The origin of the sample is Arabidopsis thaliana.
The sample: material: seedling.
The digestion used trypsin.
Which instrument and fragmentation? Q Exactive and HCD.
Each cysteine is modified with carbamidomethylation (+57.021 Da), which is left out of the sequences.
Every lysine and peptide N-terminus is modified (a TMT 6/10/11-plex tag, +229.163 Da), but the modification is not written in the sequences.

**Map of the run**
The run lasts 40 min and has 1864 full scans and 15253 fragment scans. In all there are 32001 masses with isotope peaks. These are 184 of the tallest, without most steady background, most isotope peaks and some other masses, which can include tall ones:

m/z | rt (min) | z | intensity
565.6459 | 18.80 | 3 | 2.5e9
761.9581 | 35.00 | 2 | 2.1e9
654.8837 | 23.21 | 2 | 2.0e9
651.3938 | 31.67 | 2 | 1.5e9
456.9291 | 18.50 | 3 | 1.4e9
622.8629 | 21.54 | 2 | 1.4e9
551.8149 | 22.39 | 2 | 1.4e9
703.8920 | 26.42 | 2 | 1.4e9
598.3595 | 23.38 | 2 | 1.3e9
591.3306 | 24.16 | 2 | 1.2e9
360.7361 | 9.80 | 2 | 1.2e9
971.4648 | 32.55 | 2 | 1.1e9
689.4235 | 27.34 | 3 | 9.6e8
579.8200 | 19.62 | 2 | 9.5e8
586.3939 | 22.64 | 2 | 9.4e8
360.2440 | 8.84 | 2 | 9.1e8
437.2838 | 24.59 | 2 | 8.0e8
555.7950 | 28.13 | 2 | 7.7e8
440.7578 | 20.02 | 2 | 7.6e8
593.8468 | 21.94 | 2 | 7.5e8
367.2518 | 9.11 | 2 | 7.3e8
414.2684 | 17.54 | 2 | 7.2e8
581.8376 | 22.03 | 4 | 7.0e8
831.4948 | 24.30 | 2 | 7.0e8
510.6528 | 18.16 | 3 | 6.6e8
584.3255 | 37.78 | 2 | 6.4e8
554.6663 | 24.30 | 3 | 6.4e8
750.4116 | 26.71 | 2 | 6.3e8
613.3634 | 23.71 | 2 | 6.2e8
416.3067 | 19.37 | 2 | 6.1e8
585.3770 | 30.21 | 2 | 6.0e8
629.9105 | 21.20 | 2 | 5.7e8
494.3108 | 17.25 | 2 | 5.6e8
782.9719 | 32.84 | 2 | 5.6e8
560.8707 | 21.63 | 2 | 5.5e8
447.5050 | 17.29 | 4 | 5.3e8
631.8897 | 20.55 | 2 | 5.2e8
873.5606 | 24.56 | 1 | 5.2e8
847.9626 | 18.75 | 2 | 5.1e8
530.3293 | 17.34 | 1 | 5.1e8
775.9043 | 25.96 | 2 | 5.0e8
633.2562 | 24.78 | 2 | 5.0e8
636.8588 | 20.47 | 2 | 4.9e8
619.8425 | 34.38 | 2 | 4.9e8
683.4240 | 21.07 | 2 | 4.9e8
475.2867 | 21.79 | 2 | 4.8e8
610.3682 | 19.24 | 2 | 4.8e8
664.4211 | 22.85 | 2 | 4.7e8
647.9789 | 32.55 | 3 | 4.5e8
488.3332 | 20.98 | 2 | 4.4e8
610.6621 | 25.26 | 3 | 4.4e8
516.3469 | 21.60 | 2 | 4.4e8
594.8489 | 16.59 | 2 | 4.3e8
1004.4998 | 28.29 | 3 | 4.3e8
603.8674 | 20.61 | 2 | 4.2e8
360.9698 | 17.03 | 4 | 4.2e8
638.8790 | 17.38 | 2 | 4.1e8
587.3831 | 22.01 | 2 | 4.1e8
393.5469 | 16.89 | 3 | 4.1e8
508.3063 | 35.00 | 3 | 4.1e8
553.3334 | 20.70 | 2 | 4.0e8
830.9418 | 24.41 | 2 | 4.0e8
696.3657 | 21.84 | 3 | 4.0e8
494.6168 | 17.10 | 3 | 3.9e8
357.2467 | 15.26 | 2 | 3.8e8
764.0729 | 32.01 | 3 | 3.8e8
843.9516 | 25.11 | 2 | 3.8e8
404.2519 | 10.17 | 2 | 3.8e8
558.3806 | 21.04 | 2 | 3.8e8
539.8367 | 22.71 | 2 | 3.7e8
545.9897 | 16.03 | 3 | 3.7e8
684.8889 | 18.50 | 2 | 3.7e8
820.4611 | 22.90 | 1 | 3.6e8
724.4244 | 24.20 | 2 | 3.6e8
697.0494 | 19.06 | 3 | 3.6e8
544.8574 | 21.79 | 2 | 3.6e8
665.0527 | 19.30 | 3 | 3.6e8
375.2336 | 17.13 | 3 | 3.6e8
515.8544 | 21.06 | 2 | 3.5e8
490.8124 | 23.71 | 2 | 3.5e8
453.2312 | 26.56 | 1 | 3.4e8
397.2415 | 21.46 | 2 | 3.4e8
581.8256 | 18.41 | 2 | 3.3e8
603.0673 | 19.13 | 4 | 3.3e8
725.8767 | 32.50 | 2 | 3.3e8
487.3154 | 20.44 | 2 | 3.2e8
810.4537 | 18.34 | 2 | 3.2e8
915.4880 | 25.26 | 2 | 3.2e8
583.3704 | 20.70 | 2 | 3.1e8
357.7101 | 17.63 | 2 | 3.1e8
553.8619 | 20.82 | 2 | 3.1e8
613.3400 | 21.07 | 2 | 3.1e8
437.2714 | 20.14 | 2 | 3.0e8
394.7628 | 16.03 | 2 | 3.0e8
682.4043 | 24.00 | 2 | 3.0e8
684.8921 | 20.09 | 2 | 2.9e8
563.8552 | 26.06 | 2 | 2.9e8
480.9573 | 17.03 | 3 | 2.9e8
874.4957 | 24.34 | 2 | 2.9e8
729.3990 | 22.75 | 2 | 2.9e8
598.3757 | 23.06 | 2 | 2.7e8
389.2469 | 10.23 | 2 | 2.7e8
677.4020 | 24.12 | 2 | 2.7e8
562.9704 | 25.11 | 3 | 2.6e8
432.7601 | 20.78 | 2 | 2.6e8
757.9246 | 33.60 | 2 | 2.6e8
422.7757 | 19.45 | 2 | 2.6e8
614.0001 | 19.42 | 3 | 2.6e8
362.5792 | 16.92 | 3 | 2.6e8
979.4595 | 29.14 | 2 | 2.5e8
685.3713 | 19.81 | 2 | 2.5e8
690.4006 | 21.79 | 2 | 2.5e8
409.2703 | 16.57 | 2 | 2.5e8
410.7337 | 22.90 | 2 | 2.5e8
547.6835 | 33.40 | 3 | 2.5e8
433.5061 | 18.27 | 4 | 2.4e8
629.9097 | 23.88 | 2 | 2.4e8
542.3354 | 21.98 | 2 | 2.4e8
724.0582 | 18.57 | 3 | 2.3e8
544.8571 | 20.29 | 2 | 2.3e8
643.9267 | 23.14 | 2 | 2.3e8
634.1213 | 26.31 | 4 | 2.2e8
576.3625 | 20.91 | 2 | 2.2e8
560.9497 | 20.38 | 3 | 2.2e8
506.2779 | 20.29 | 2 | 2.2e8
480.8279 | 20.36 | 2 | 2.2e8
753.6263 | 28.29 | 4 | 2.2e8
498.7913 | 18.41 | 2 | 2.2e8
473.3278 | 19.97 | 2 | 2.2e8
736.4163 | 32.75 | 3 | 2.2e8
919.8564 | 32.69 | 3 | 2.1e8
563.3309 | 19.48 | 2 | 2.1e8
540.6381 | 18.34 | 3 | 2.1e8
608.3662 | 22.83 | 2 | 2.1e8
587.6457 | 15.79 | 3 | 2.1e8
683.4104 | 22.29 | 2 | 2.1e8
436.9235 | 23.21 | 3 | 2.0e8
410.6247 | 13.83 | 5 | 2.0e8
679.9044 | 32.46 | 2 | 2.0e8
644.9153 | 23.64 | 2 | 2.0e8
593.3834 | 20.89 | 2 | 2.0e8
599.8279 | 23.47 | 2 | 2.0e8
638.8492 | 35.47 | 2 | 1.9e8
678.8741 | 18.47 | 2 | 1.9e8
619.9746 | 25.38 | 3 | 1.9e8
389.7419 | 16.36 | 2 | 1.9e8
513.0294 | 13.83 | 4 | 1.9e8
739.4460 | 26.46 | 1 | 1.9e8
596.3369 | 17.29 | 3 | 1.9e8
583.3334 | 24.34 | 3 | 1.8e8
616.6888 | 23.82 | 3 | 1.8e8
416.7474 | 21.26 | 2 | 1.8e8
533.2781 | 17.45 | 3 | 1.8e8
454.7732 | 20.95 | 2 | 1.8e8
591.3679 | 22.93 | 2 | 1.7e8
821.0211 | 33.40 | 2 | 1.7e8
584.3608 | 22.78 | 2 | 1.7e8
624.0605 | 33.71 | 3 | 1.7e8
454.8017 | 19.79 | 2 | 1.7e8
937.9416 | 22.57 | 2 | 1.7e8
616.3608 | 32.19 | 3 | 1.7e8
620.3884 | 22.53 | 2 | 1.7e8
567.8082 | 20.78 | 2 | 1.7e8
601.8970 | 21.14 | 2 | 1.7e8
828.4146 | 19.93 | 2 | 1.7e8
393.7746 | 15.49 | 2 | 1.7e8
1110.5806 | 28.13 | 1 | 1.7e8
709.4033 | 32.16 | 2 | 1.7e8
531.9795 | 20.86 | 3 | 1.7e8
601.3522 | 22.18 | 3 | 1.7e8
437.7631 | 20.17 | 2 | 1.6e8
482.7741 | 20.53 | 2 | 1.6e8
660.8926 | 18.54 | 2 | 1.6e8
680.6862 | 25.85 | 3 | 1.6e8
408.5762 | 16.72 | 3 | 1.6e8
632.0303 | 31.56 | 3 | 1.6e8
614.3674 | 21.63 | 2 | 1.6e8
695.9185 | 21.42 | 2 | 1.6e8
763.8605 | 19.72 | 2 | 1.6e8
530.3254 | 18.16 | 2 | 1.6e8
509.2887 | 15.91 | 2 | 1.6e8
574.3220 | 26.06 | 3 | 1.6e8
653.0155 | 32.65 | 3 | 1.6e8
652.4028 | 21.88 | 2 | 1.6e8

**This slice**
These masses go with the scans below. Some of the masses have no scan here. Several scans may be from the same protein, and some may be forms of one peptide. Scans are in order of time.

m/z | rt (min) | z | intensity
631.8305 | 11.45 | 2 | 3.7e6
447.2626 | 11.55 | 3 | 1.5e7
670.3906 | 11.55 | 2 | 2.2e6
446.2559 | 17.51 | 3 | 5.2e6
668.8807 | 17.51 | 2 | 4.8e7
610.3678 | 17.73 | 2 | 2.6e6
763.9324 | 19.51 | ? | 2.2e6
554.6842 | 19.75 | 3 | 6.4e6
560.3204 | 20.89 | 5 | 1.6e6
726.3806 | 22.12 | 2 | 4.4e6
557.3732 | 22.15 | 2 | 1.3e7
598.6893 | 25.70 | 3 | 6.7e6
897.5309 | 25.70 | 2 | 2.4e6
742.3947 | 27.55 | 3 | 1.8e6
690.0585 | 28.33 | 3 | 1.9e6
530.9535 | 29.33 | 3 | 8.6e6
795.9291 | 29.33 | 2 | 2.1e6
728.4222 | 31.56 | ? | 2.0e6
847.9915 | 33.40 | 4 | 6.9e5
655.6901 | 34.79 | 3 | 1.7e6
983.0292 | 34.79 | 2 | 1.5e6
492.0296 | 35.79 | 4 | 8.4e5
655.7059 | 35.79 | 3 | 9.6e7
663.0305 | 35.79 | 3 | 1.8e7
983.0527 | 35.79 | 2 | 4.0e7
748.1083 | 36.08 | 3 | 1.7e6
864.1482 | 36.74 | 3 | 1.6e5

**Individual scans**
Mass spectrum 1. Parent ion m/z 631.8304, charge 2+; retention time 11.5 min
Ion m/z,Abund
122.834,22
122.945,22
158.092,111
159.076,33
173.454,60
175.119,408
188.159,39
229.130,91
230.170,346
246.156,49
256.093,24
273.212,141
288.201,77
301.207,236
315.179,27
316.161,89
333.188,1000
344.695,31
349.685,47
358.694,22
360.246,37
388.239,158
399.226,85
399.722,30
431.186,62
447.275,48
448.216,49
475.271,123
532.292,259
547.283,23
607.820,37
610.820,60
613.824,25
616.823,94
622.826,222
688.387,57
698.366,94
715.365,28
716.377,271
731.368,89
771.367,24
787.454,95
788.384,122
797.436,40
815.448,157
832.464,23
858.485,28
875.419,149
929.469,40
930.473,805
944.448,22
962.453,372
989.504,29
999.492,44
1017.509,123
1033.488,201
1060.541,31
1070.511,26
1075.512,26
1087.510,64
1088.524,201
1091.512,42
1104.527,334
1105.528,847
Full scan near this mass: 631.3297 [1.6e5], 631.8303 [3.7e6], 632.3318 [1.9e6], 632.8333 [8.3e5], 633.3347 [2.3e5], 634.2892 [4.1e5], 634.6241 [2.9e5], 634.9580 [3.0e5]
Top hit: ASSGPSVDSAR (0.99)
From: 26S proteasome non-ATPase regulatory subunit 2 homolog B (RPN1B, Q6XJG8)
Fragment ions:
158.09 → y1-NH3
159.08 → internal SA
175.12 → y1
229.13 → y2-NH3
230.17 → tag ion
246.16 → y2
273.21 → a1
301.21 → b1
315.18 → y3-H2O
316.16 → y3-NH3
333.19 → y3
360.25 → a2
388.24 → b2
431.19 → y4-NH3
447.28 → a3
448.22 → y4
475.27 → b3
532.29 → b4
547.28 → y5
622.83 → parent-H2O++
688.39 → a6
698.37 → b6-H2O
716.38 → b6
731.37 → y7
771.37 → y8-NH3
787.45 → a7
788.38 → y8
797.44 → b7-H2O
815.45 → b7
875.42 → y9
930.47 → b8
944.45 → y10-H2O
962.45 → y10
989.50 → a9
999.49 → b9-H2O
1017.51 → b9

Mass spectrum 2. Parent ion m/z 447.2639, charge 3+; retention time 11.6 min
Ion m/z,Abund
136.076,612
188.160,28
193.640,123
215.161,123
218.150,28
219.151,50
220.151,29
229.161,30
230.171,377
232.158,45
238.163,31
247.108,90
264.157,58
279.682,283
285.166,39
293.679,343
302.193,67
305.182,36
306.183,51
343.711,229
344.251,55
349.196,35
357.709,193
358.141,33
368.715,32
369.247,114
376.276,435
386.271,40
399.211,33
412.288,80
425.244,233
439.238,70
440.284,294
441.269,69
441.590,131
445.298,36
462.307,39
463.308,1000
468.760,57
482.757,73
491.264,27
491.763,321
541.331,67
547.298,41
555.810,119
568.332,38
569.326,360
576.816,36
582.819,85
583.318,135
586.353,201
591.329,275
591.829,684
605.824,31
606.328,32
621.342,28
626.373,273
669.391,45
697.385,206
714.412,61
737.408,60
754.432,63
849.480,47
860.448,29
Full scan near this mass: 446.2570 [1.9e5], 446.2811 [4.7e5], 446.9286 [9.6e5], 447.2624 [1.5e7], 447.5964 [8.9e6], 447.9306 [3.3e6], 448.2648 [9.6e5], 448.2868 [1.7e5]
Top hit: RAEQYSK (0.99)
From: Large ribosomal subunit protein uL30y (RPL7B, P60040)
Fragment ions:
136.08 → immonium Y
193.64 → b1++
220.15 → b2-H2O++
229.16 → b2++
230.17 → tag ion
232.16 → y2++
285.17 → b3-NH3++
293.68 → b3++
349.20 → b4-NH3++
357.71 → b4++
368.72 → y4-H2O++
376.28 → y1
386.27 → b1
439.24 → b5++
440.28 → b2-NH3
441.59 → parent-NH3+++
445.30 → y2-H2O
463.31 → y2
482.76 → b6++
569.33 → b3-NH3
586.35 → b3
626.37 → y3
697.39 → b4-NH3
714.41 → b4
737.41 → y4-NH3
754.43 → y4
860.45 → b5-NH3

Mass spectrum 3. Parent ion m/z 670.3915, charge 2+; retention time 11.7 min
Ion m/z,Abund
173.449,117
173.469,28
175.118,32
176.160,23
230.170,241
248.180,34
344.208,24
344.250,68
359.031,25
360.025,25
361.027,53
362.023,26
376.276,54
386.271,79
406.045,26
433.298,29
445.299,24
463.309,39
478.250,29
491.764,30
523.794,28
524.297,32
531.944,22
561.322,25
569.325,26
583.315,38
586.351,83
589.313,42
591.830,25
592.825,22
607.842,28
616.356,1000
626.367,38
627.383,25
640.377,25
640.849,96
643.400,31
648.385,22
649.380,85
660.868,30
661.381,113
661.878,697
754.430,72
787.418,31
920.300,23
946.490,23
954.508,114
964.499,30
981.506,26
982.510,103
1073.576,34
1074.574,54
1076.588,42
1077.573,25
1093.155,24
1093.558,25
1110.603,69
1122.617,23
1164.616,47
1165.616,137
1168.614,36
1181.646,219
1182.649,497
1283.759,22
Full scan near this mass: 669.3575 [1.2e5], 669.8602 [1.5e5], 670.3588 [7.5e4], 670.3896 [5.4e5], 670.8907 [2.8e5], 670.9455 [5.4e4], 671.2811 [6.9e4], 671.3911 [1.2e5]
Same neutral mass as scan 2, in a different charge state and at about the same time. The peaks in common include scan 2's b1, b3, y1, y2, y3 and y4.
Top hit: RAEQYSK (0.98)
From: Large ribosomal subunit protein uL30y (RPL7B, P60040)
Fragment ions:
230.17 → tag ion
376.28 → y1
386.27 → b1
445.30 → y2-H2O
463.31 → y2
569.33 → b3-NH3
586.35 → b3
626.37 → y3
661.38 → parent-H2O++
661.88 → parent-NH3++
754.43 → y4
946.49 → b6-H2O
954.51 → y6
964.50 → b6

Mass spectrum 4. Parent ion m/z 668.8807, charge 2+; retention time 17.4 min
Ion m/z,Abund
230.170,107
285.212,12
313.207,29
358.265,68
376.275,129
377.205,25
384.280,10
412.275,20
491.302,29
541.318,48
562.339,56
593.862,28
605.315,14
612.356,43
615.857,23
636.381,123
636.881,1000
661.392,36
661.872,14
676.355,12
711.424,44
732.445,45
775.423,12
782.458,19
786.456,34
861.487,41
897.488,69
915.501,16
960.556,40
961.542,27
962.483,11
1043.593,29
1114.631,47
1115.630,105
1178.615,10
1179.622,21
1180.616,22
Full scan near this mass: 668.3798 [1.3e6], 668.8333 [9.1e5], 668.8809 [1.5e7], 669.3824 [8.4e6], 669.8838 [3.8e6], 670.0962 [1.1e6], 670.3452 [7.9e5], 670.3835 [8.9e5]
Top hit: M(ox)VEAVADK (0.99)
From: Probable ribose-5-phosphate isomerase 3, chloroplastic (RPI3, Q9S726)
Fragment ions:
230.17 → tag ion
358.27 → y1-H2O
376.28 → y1
377.21 → b1
412.28 → b2-CH4SO
491.30 → y2
541.32 → b3-CH4SO
562.34 → y3
605.32 → b3
612.36 → b4-CH4SO
636.88 → parent-CH4SO++
676.36 → b4
711.42 → b5-CH4SO
732.45 → y5
775.42 → b5
782.46 → b6-CH4SO
861.49 → y6
897.49 → b7-CH4SO
960.56 → y7

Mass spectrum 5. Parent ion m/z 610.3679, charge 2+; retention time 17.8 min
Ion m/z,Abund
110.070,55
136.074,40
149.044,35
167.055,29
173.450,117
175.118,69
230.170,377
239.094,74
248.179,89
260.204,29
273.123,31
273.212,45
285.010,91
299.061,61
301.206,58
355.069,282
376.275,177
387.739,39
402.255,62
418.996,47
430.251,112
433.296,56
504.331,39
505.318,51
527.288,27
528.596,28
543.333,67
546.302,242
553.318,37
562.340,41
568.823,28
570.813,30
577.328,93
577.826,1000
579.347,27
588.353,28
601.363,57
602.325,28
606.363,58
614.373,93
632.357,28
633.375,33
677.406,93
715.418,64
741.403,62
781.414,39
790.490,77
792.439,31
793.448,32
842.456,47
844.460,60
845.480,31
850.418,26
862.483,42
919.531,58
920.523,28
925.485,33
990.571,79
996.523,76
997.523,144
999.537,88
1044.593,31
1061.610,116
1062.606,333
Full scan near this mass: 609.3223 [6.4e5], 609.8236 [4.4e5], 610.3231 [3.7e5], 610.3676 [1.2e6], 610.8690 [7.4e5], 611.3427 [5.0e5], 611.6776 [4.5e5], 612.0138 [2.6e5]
Top hit: AELATEK (0.99)
From: 26S proteasome non-ATPase regulatory subunit 2 homolog B (RPN1B, Q6XJG8)
Fragment ions:
230.17 → tag ion
273.21 → a1
301.21 → b1
376.28 → y1
402.26 → a2
430.25 → b2
505.32 → y2
543.33 → b3
588.35 → y3-H2O
601.36 → parent-H2O++
606.36 → y3
614.37 → b4
677.41 → y4
715.42 → b5
790.49 → y5
844.46 → b6
919.53 → y6

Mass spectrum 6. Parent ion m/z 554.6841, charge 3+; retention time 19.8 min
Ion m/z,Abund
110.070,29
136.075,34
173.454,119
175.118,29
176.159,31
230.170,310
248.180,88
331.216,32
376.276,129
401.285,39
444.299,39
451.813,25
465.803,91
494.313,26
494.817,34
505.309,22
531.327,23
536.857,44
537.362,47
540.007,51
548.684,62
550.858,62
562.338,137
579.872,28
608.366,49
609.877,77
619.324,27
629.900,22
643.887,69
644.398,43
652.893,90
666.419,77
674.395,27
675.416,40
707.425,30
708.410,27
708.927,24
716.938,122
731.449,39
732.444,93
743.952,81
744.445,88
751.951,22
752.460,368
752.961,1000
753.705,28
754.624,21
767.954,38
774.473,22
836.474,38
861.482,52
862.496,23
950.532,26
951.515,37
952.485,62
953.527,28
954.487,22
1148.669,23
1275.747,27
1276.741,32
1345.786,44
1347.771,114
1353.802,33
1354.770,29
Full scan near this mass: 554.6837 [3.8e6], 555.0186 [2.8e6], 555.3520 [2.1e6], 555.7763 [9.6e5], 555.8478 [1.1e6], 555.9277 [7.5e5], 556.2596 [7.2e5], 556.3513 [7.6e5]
Top hit: TLKEGLGEK (0.99)
From: Anaerobic nitrite reductase AHB2 (AHB2, O24521)
Fragment ions:
230.17 → tag ion
331.22 → b1
376.28 → y1
401.29 → b3++
444.30 → b2
465.80 → b4++
494.31 → b5++
505.31 → y2
548.68 → parent-H2O+++
550.86 → b6++
562.34 → y3
609.88 → y7++
643.89 → b8++
666.42 → y8++
675.42 → y4
732.44 → y5
861.48 → y6

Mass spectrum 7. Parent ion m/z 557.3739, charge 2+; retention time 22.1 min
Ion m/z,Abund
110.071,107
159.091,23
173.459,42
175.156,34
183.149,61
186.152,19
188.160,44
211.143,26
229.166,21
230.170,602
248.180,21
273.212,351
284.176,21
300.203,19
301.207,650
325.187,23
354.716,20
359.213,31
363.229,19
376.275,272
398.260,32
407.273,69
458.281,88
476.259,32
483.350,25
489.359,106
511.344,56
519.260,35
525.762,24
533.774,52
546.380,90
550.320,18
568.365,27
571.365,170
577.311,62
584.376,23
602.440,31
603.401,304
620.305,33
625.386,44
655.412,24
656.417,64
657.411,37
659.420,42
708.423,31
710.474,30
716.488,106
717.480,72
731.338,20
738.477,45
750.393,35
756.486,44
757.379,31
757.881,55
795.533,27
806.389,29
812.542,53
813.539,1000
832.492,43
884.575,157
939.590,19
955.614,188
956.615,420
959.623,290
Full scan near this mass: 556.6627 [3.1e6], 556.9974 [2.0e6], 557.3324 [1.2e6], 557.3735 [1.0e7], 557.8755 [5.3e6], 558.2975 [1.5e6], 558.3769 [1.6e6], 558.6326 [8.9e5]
Top hit: APLGGLK (0.99)
From: Large ribosomal subunit protein uL30y (RPL7B, P60040) (or a close relative)
Fragment ions:
183.15 → internal PL-CO
211.14 → internal PL
230.17 → tag ion
273.21 → a1
301.21 → b1
325.19 → internal PLGG
376.28 → y1
398.26 → b2
407.27 → y6++
483.35 → a3
489.36 → y2
511.34 → b3
546.38 → y3
568.37 → b4
603.40 → y4
625.39 → b5
710.47 → a6
716.49 → y5
738.48 → b6
813.54 → y6

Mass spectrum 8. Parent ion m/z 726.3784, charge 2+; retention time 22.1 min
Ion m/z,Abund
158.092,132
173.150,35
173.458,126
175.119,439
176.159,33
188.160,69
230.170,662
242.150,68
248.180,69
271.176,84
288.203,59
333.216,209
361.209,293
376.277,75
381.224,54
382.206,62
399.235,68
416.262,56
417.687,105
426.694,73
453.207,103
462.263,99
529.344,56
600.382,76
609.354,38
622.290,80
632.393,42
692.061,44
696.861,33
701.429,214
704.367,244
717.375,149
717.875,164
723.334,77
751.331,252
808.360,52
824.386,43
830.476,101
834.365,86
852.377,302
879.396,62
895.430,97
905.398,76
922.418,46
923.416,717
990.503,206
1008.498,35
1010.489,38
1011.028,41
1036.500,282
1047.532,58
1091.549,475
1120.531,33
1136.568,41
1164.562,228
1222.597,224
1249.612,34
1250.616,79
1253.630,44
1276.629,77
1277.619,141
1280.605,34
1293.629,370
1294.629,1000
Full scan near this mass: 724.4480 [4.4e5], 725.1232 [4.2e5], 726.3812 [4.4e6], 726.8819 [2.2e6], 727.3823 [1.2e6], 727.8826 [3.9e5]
Top hit: MTCETAIQLR (0.99)
From: Anaerobic nitrite reductase AHB2 (AHB2, O24521)
Fragment ions:
158.09 → y1-NH3
175.12 → y1
230.17 → tag ion
242.15 → internal IQ
271.18 → y2-NH3
288.20 → y2
333.22 → a1
361.21 → b1
399.24 → y3-NH3
416.26 → y3
462.26 → b2
529.34 → y4
600.38 → y5
622.29 → b3
701.43 → y6
717.38 → parent-H2O++
717.88 → parent-H2O++ isotope
723.33 → a4
751.33 → b4
824.39 → a5
830.48 → y7
834.37 → b5-H2O
852.38 → b5
905.40 → b6-H2O
923.42 → b6
990.50 → y8
1008.50 → a7
1036.50 → b7
1091.55 → y9
1136.57 → a8
1164.56 → b8

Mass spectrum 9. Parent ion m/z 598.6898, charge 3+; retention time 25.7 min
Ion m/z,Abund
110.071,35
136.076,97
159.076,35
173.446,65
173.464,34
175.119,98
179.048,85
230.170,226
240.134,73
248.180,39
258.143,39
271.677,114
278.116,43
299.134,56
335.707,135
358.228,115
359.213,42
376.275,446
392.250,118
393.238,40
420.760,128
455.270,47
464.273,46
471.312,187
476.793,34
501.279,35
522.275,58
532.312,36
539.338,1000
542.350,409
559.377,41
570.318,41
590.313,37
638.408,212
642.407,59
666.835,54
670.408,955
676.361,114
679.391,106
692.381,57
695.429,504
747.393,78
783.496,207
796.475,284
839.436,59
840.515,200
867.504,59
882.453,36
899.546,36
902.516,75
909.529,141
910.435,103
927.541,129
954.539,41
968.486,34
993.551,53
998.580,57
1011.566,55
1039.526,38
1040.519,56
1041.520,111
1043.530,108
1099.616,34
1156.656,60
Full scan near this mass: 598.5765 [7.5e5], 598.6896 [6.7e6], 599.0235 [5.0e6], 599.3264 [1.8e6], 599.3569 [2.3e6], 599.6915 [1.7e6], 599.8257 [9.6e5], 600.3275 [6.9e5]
Top hit: QLAQLGSATGVYK (0.99)
From: Retinal-binding protein (TOPTELOMERE.1, F4K7W6)
Fragment ions:
136.08 → immonium Y
159.08 → internal SA
230.17 → tag ion
240.13 → internal LGS-H2O
258.14 → internal LGS
358.23 → b1
376.28 → y1
471.31 → b2
539.34 → y2
542.35 → b3
638.41 → y3
670.41 → b4
695.43 → y4
783.50 → b5
796.48 → y5
840.52 → b6
867.50 → y6
899.55 → a7
909.53 → b7-H2O
927.54 → b7
954.54 → y7
993.55 → y8-H2O
998.58 → b8
1011.57 → y8
1156.66 → b10

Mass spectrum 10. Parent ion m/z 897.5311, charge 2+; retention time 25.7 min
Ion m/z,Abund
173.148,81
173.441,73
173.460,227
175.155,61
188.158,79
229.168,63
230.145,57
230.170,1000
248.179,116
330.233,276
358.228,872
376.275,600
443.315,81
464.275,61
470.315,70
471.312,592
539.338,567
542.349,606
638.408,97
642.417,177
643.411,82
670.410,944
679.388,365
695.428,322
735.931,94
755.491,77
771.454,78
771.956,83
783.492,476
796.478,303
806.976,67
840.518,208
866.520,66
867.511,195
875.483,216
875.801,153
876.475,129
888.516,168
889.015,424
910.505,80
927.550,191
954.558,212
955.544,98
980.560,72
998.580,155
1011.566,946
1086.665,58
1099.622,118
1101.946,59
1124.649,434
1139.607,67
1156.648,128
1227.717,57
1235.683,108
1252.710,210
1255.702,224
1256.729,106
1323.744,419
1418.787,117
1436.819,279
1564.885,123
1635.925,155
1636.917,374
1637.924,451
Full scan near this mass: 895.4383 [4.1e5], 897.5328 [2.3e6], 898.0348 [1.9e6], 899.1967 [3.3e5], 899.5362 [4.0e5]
The same neutral mass as scan 9, in a different charge state and at about the same time. The peaks in common include that scan's b10, y1, y2, y3, y4, y5, y6 and y8.
Top hit: QLAQLGSATGVYK (0.99)
From: Retinal-binding protein (TOPTELOMERE.1, F4K7W6)
Fragment ions:
230.17 → tag ion
330.23 → a1
358.23 → b1
376.28 → y1
443.32 → a2
471.31 → b2
539.34 → y2
542.35 → b3
638.41 → y3
642.42 → a4
670.41 → b4
695.43 → y4
755.49 → a5
783.49 → b5
796.48 → y5
840.52 → b6
867.51 → y6
888.52 → parent-H2O++
889.02 → parent-NH3++
927.55 → b7
980.56 → b8-H2O
998.58 → b8
1011.57 → y8
1099.62 → b9
1124.65 → y9
1156.65 → b10
1235.68 → y10-NH3
1252.71 → y10
1323.74 → y11
1418.79 → b12
1436.82 → y12

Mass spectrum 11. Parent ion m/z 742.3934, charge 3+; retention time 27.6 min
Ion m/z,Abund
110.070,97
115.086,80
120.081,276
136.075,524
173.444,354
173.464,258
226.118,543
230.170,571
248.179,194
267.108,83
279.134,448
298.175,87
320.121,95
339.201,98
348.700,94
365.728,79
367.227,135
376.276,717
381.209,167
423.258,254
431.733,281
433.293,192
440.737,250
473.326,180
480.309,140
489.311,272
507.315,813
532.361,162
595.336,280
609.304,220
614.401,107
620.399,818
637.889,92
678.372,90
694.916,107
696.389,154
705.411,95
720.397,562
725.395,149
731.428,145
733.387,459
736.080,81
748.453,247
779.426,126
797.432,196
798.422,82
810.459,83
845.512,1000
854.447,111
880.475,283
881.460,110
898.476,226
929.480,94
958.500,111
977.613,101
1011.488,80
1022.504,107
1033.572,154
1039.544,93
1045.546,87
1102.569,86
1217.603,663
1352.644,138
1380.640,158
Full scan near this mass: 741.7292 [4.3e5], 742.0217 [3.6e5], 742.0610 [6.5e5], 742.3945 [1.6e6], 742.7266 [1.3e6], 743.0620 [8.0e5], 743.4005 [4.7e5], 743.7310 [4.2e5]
Top hit: HLDTTTFGDYPQIMK (0.99)
From: Beta-glucosidase 23 (BGLU23, Q9SR37)
Fragment ions:
110.07 → immonium H
120.08 → immonium F
136.08 → immonium Y
226.12 → internal PQ
230.17 → tag ion
298.18 → b3++
320.12 → internal FGD
339.20 → internal PQI
348.70 → b4++
367.23 → b1
376.28 → y1
423.26 → y5++
440.74 → b6-H2O++
480.31 → b2
507.32 → y2
595.34 → b3
609.30 → b9++
620.40 → y3
678.37 → b4-H2O
696.39 → b4
731.43 → y4-NH3
748.45 → y4
779.43 → b5-H2O
797.43 → b5
845.51 → y5
880.48 → b6-H2O
898.48 → b6
1045.55 → b7
1102.57 → b8
1217.60 → b9
1380.64 → b10

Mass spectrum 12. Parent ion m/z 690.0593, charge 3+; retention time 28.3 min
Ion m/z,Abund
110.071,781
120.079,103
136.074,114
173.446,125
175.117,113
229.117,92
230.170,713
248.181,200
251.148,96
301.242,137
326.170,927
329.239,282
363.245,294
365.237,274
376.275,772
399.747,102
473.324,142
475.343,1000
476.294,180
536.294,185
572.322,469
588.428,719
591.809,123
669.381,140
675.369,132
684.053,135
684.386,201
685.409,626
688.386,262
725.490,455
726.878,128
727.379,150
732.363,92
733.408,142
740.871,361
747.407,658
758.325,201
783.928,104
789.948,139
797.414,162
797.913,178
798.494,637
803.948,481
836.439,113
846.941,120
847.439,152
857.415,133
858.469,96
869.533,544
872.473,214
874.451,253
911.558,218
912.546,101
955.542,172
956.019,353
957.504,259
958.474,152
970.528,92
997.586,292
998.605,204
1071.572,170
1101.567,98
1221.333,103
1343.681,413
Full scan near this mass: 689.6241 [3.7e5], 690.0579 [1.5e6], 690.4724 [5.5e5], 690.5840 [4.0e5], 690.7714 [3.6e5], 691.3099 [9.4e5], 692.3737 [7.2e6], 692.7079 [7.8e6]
Top hit: VQDLLAQCGEHLVK (0.99)
From: 26S proteasome non-ATPase regulatory subunit 2 homolog B (RPN1B, Q6XJG8)
Fragment ions:
110.07 → immonium H
229.12 → internal DL
230.17 → tag ion
251.15 → internal HL
301.24 → a1
329.24 → b1
363.25 → y4++
376.28 → y1
475.34 → y2
536.29 → y7++
572.32 → b3
588.43 → y3
591.81 → y8-NH3++
684.05 → parent-H2O+++
684.39 → parent-NH3+++
685.41 → b4
725.49 → y4
732.36 → b11-NH3++
740.87 → b11++
797.41 → b12++
797.91 → b12++ isotope
798.49 → b5
846.94 → b13++
847.44 → b13++ isotope
869.53 → b6
911.56 → y6
997.59 → b7
1071.57 → y7
1343.68 → b10

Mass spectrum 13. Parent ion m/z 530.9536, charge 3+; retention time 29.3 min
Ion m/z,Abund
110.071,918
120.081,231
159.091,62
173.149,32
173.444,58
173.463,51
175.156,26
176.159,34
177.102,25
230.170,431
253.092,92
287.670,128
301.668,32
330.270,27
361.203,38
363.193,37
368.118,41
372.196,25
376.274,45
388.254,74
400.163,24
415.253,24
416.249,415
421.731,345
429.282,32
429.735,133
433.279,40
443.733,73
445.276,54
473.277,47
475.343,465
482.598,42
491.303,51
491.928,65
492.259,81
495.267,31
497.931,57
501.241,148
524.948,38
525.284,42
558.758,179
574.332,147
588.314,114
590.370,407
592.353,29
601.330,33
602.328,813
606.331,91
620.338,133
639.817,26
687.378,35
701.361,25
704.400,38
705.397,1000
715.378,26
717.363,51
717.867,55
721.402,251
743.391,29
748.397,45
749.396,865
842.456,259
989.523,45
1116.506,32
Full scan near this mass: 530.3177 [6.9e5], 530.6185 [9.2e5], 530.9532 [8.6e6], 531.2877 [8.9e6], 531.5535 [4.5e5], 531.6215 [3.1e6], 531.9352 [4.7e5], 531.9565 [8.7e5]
Top hit: WWFHDDKV (0.99)
From: Ubiquitin-conjugating enzyme 15 (UBC15, P42743) (or a close relative)
Fragment ions:
110.07 → immonium H
120.08 → immonium F
159.09 → immonium W
230.17 → tag ion
253.09 → internal HD
368.12 → internal HDD
388.25 → a1
400.16 → internal FHD
416.25 → b1
421.73 → y5++
443.73 → b4++
475.34 → y2
495.27 → y6++
501.24 → b5++
524.95 → parent-H2O+++
525.28 → parent-H2O+++ isotope
558.76 → b6++
574.33 → a2
588.31 → internal DDK
590.37 → y3
602.33 → b2
705.40 → y4
721.40 → a3
749.40 → b3
842.46 → y5
989.52 → y6
1116.51 → b6

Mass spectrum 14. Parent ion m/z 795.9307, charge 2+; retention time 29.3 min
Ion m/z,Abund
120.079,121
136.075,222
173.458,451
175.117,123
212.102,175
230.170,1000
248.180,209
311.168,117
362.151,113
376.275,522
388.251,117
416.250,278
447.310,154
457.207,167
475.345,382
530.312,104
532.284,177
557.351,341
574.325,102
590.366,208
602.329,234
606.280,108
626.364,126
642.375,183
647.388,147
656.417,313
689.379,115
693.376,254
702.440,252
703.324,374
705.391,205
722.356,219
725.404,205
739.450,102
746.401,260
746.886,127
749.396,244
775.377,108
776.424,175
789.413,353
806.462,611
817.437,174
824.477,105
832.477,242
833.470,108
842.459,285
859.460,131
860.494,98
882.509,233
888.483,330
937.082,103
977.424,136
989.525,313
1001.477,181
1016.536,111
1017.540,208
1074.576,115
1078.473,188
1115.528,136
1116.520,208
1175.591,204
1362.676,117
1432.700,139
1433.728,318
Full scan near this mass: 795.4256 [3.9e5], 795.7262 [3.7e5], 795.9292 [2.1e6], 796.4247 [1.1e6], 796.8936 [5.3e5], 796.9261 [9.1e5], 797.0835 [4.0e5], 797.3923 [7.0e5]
The same neutral mass as scan 13, at another charge and at about the same time. The peaks in common include scan 13's b2, b3, b6, y2, y3, y4, y5 and y6.
Top hit: WWFHDDKV (0.99)
From: Ubiquitin-conjugating enzyme 15 (UBC15, P42743) (or a close relative)
Fragment ions:
120.08 → immonium F
230.17 → tag ion
388.25 → a1
416.25 → b1
475.35 → y2
574.33 → a2
590.37 → y3
602.33 → b2
705.39 → y4
749.40 → b3
842.46 → y5
989.53 → y6
1001.48 → b5
1116.52 → b6
1175.59 → y7

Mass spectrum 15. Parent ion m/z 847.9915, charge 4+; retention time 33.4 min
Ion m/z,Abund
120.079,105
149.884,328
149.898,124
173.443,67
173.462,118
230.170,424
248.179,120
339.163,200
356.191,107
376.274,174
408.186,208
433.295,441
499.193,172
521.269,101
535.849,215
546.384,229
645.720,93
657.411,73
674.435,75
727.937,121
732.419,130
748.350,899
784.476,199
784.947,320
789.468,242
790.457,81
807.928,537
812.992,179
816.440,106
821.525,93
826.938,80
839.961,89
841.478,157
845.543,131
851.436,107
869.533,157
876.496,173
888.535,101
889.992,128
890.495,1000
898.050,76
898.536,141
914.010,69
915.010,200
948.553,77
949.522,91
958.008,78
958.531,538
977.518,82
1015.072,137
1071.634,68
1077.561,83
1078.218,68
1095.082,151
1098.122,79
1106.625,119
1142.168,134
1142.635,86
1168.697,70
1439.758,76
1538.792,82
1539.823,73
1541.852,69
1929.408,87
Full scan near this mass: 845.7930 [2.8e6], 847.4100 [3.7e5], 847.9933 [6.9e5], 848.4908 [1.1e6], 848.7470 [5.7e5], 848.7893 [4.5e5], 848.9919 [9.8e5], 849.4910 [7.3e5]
Top hit: AVEAIKPGMVLGLGTGSTAAFAVDQIGK (0.90)
From: Probable ribose-5-phosphate isomerase 3, chloroplastic (RPI3, Q9S726)
Fragment ions:
120.08 → immonium F
230.17 → tag ion
376.27 → y1
433.30 → y2
535.85 → b6++
546.38 → y3
657.41 → y4-NH3
674.44 → y4
727.94 → b10++
784.48 → b11++
789.47 → y5
812.99 → b12++
869.53 → b13++
888.54 → y6
898.05 → b14++
948.55 → b15++
1098.12 → b19-NH3++
1106.63 → y8
1142.17 → b20++

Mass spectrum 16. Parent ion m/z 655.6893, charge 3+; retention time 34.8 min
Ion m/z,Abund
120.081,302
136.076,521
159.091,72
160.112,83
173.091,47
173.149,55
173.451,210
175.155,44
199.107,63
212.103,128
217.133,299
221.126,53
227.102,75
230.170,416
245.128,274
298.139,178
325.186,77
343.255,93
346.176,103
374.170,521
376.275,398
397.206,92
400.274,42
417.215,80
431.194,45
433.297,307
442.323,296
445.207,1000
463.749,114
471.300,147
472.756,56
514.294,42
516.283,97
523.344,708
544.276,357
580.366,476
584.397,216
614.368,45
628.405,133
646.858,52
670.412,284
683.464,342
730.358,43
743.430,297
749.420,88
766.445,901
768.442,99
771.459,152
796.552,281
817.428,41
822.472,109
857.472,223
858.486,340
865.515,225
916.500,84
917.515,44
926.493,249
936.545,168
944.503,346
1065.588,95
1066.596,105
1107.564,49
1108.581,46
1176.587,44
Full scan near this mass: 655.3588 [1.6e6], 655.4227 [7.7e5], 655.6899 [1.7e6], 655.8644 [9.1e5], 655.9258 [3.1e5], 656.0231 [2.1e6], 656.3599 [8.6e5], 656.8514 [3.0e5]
Top hit: LVWDNSYSTFFK (0.99)
From: Retinal-binding protein (TOPTELOMERE.1, F4K7W6)
Fragment ions:
120.08 → immonium F
136.08 → immonium Y
159.09 → immonium W
230.17 → tag ion
343.26 → b1
376.28 → y1
442.32 → b2
523.34 → y2
628.41 → b3
670.41 → y3
743.43 → b4
771.46 → y4
857.47 → b5
858.49 → y5
926.49 → b6-H2O
944.50 → b6
1107.56 → b7
1108.58 → y7
1176.59 → b8-H2O

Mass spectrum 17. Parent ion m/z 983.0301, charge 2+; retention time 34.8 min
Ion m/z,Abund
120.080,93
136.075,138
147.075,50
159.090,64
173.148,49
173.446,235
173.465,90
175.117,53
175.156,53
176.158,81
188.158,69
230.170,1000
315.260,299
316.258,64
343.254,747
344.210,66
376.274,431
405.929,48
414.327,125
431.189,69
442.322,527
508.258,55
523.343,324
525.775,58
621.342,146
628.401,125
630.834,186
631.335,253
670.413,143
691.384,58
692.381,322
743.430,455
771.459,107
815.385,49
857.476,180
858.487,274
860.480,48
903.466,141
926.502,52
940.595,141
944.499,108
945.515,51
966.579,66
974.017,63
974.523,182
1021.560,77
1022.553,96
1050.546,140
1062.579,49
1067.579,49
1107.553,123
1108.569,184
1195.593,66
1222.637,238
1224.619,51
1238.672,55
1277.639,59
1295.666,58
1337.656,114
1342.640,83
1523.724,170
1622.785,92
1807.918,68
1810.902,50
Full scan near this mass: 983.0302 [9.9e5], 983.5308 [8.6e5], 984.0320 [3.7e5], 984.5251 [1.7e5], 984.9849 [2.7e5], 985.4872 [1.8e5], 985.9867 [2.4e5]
Same neutral mass as scan 16, at another charge and at about the same time. Recurring here: that scan's b6, b7, y1, y2, y3, y4, y5 and y7.
Top hit: LVWDNSYSTFFK (0.99)
From: Retinal-binding protein (TOPTELOMERE.1, F4K7W6)
Fragment ions:
120.08 → immonium F
136.08 → immonium Y
159.09 → immonium W
230.17 → tag ion
315.26 → a1
343.25 → b1
376.27 → y1
414.33 → a2
442.32 → b2
523.34 → y2
628.40 → b3
670.41 → y3
743.43 → b4
771.46 → y4
857.48 → b5
858.49 → y5
926.50 → b6-H2O
944.50 → b6
974.02 → parent-H2O++
974.52 → parent-NH3++
1021.56 → y6
1107.55 → b7
1108.57 → y7
1222.64 → y8
1277.64 → b9-H2O
1295.67 → b9
1337.66 → y9
1523.72 → y10
1622.79 → y11

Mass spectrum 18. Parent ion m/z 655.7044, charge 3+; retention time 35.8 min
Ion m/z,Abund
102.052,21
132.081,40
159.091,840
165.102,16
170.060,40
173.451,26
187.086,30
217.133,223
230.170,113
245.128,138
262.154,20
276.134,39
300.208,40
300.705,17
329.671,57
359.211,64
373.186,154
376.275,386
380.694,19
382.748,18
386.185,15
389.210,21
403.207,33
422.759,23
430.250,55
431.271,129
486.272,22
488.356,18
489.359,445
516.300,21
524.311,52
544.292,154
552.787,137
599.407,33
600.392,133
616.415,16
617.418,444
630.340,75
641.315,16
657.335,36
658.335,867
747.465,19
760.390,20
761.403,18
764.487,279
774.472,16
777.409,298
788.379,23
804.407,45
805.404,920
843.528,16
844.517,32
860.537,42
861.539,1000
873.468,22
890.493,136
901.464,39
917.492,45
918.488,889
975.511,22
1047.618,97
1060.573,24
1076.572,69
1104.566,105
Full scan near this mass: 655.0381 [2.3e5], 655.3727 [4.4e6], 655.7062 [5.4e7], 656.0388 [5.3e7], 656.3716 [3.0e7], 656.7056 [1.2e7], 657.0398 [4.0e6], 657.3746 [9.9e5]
Top hit: EANNFLWPFQLK (0.99)
From: Large ribosomal subunit protein uL30y (RPL7B, P60040) (or a close relative)
Fragment ions:
159.09 → immonium W
217.13 → internal PF-CO
230.17 → tag ion
245.13 → internal PF
276.13 → internal FQ
359.21 → b1
373.19 → internal PFQ
376.28 → y1
382.75 → y4++
422.76 → y5-NH3++
430.25 → b2
431.27 → y5++
486.27 → internal PFQL
489.36 → y2
516.30 → a3
524.31 → y6++
544.29 → b3
599.41 → y3-H2O
600.39 → y3-NH3
617.42 → y3
630.34 → a4
641.32 → b4-NH3
658.34 → b4
747.47 → y4-NH3
764.49 → y4
777.41 → a5
788.38 → b5-NH3
805.40 → b5
844.52 → y5-NH3
861.54 → y5
890.49 → a6
901.46 → b6-NH3
918.49 → b6
1047.62 → y6
1076.57 → a7
1104.57 → b7

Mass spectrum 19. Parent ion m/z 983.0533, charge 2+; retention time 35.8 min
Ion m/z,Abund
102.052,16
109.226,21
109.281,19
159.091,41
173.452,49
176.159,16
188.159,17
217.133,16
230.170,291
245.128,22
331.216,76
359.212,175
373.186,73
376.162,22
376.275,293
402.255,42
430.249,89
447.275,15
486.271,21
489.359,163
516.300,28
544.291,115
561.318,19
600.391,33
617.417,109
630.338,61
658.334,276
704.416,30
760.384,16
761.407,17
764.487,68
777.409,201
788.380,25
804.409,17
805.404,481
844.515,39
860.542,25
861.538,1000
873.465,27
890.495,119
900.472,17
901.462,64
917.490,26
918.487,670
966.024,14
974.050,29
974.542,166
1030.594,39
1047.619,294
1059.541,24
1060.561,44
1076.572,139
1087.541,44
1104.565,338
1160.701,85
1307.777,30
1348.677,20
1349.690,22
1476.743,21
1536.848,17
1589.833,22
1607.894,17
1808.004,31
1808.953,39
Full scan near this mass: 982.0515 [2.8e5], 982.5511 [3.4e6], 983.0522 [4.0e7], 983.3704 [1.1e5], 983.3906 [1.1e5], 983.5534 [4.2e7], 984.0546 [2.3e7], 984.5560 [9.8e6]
The same neutral mass as scan 18, in a different charge state and at about the same time. Shared peaks include scan 18's b6, b7, y1, y2, y3, y4, y5 and y6.
Top hit: EANNFLWPFQLK (0.99)
From: Large ribosomal subunit protein uL30y (RPL7B, P60040) (or a close relative)
Fragment ions:
159.09 → immonium W
217.13 → internal PF-CO
230.17 → tag ion
245.13 → internal PF
331.22 → a1
359.21 → b1
373.19 → internal PFQ
376.16 → internal NNF
376.28 → y1
402.26 → a2
430.25 → b2
486.27 → internal PFQL
489.36 → y2
516.30 → a3
544.29 → b3
600.39 → y3-NH3
617.42 → y3
630.34 → a4
658.33 → b4
764.49 → y4
777.41 → a5
788.38 → b5-NH3
805.40 → b5
844.52 → y5-NH3
861.54 → y5
890.50 → a6
900.47 → b6-H2O
901.46 → b6-NH3
918.49 → b6
974.05 → parent-H2O++
974.54 → parent-NH3++
1030.59 → y6-NH3
1047.62 → y6
1076.57 → a7
1087.54 → b7-NH3
1104.57 → b7
1160.70 → y7
1307.78 → y8
1348.68 → b9
1349.69 → b9 isotope
1476.74 → b10
1589.83 → b11

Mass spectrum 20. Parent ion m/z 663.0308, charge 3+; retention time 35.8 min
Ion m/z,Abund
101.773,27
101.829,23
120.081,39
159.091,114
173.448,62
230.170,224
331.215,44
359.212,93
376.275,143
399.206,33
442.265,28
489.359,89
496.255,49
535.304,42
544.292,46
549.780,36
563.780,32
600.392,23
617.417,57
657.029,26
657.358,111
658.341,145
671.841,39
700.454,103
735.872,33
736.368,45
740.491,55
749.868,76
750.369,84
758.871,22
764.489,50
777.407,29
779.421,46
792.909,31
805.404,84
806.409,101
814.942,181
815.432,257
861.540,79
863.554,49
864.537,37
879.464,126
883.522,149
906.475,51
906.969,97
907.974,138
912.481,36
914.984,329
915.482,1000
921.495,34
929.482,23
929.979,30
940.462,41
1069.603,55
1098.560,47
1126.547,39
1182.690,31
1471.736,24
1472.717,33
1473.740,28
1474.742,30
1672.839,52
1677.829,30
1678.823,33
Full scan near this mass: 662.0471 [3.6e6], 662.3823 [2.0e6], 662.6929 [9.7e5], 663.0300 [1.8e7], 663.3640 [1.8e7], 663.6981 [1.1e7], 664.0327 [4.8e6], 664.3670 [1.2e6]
Top hit: unknown

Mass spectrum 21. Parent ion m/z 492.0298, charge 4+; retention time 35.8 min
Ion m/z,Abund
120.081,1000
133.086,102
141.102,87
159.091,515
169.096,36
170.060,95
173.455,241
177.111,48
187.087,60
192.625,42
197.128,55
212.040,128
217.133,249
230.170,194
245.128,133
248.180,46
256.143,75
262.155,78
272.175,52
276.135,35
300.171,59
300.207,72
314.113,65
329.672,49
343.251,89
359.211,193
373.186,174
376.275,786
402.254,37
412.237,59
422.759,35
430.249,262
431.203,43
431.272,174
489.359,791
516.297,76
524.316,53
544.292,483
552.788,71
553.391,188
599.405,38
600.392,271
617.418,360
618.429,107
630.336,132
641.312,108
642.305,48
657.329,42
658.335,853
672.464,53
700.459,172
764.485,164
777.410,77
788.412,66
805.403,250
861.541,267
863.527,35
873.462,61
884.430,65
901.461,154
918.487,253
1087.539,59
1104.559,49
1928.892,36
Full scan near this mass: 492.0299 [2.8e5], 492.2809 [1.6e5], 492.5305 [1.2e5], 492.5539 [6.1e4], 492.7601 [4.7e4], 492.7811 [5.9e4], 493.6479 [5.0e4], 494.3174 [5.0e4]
Same neutral mass as scan 18, in a different charge state and at about the same time. Recurring here: scan 18's b7, y1, y2, y3, y4, y5, y5++ and y6++.
Top hit: EANNFLWPFQLK (0.99)
From: Large ribosomal subunit protein uL30y (RPL7B, P60040) (or a close relative)
Fragment ions:
120.08 → immonium F
159.09 → immonium W
217.13 → internal PF-CO
230.17 → tag ion
245.13 → internal PF
272.18 → internal LW-CO
276.14 → internal FQ
300.17 → internal LW
359.21 → b1
373.19 → internal PFQ
376.28 → y1
402.25 → a2
412.24 → b2-H2O
422.76 → y5-NH3++
430.25 → b2
431.27 → y5++
489.36 → y2
516.30 → a3
524.32 → y6++
544.29 → b3
599.41 → y3-H2O
600.39 → y3-NH3
617.42 → y3
630.34 → a4
641.31 → b4-NH3
658.34 → b4
764.49 → y4
777.41 → a5
805.40 → b5
861.54 → y5
901.46 → b6-NH3
918.49 → b6
1087.54 → b7-NH3
1104.56 → b7

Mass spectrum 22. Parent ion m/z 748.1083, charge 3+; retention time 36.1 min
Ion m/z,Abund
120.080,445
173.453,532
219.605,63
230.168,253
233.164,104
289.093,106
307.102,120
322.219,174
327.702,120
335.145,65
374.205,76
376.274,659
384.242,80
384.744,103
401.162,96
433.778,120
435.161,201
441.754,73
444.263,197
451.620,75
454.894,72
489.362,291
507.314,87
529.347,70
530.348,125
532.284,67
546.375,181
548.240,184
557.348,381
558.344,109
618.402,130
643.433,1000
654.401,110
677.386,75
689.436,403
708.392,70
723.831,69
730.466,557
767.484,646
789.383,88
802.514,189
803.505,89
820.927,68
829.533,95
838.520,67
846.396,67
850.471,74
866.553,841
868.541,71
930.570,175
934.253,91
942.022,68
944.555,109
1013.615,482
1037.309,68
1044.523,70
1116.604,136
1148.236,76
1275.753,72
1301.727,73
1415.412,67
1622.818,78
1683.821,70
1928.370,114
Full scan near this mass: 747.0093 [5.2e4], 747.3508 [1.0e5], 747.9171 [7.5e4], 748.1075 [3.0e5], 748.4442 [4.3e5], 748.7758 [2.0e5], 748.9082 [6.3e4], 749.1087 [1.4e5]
Top hit: VDIPLVFIGDDVSPGLK (0.99)
From: hypothetical protein (AT9943_LOCUS16460, A0A7G2F0D8)
Fragment ions:
120.08 → immonium F
230.17 → tag ion
322.22 → y4++
376.27 → y1
444.26 → b2
489.36 → y2
529.35 → a3
546.38 → y3
557.35 → b3
643.43 → y4
654.40 → b4
730.47 → y5
767.48 → b5
829.53 → y6
866.55 → b6
944.56 → y7
1013.62 → b7
1116.60 → y9

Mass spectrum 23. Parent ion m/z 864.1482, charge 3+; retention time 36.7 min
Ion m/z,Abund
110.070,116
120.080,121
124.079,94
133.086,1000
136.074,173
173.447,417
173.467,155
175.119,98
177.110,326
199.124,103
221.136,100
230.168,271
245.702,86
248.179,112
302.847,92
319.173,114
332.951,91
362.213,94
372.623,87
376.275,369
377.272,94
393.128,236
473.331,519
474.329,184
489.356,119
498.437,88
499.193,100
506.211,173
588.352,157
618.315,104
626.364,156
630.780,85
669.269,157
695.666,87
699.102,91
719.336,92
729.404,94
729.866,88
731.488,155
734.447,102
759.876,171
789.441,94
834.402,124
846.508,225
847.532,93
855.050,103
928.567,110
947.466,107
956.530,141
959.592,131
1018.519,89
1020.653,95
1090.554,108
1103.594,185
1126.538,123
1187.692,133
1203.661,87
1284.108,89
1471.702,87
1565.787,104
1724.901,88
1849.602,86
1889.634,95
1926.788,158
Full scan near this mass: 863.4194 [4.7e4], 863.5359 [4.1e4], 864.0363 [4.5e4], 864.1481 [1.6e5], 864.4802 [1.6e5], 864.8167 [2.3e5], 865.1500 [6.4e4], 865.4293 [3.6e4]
Top hit: GVSQAGVQFYHDLIDELIK (0.98)
From: Beta-glucosidase 23 (BGLU23, Q9SR37)
Fragment ions:
110.07 → immonium H
120.08 → immonium F
136.07 → immonium Y
230.17 → tag ion
376.28 → y1
489.36 → y2
729.40 → b6
731.49 → y4
759.88 → b12++
846.51 → y5
956.53 → b8
959.59 → y6
1103.59 → b9
1187.69 → y8

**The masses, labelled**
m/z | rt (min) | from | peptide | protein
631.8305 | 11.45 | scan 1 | ASSGPSVDSAR | RPN1B
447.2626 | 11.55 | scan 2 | RAEQYSK | RPL7B
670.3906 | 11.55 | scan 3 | RAEQYSK | RPL7B
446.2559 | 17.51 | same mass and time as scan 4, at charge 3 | M(ox)VEAVADK | RPI3
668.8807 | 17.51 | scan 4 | M(ox)VEAVADK | RPI3
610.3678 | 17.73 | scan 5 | AELATEK | RPN1B
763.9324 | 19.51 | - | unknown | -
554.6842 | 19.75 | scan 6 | TLKEGLGEK | AHB2
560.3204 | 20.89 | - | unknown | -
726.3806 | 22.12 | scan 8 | MTCETAIQLR | AHB2
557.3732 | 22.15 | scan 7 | APLGGLK | RPL7B (or a close relative)
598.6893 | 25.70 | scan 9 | QLAQLGSATGVYK | TOPTELOMERE.1
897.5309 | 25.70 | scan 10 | QLAQLGSATGVYK | TOPTELOMERE.1
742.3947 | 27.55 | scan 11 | HLDTTTFGDYPQIMK | BGLU23
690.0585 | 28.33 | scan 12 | VQDLLAQCGEHLVK | RPN1B
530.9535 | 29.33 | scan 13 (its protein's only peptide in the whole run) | WWFHDDKV | UBC15 (or a close relative) (rests on one peptide)
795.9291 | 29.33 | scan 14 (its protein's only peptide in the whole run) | WWFHDDKV | UBC15 (or a close relative) (rests on one peptide)
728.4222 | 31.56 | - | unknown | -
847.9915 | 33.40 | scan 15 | AVEAIKPGMVLGLGTGSTAAFAVDQIGK | RPI3
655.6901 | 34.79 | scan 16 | LVWDNSYSTFFK | TOPTELOMERE.1
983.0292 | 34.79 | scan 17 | LVWDNSYSTFFK | TOPTELOMERE.1
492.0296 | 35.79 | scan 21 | EANNFLWPFQLK | RPL7B (or a close relative)
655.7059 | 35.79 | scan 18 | EANNFLWPFQLK | RPL7B (or a close relative)
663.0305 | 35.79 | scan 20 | unknown | -
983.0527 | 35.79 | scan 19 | EANNFLWPFQLK | RPL7B (or a close relative)
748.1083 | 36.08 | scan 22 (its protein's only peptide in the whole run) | VDIPLVFIGDDVSPGLK | hypothetical protein (A0A7G2F0D8) (rests on one peptide)
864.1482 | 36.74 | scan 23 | GVSQAGVQFYHDLIDELIK | BGLU23

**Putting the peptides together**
- Scans 1, 5 and 12: 3 peptides of 26S proteasome non-ATPase regulatory subunit 2 homolog B (RPN1B, Q6XJG8). These scans cover residues 357-367, 614-627 and 862-868 of its 891 residues.
- Scans 2, 3, 7, 18, 19 and 21: 3 peptides of Large ribosomal subunit protein uL30y (RPL7B, P60040). These scans cover residues 47-53 and 197-215 of its 242 residues. 2 of the peptides could also come from a close relative.
- Scans 4 and 15: 2 peptides of Probable ribose-5-phosphate isomerase 3, chloroplastic (RPI3, Q9S726). These scans cover residues 56-83 and 151-158 of its 276 residues.
- Scans 6 and 8: 2 peptides of Anaerobic nitrite reductase AHB2 (AHB2, O24521). These scans cover residues 73-82 and 121-129 of its 158 residues.
- Scans 9, 10, 16 and 17: 2 peptides of Retinal-binding protein (TOPTELOMERE.1, F4K7W6). These scans cover residues 196-208 and 444-455 of its 479 residues.
- Scans 11 and 23: 2 peptides of Beta-glucosidase 23 (BGLU23, Q9SR37). These scans cover residues 128-146 and 302-316 of its 524 residues.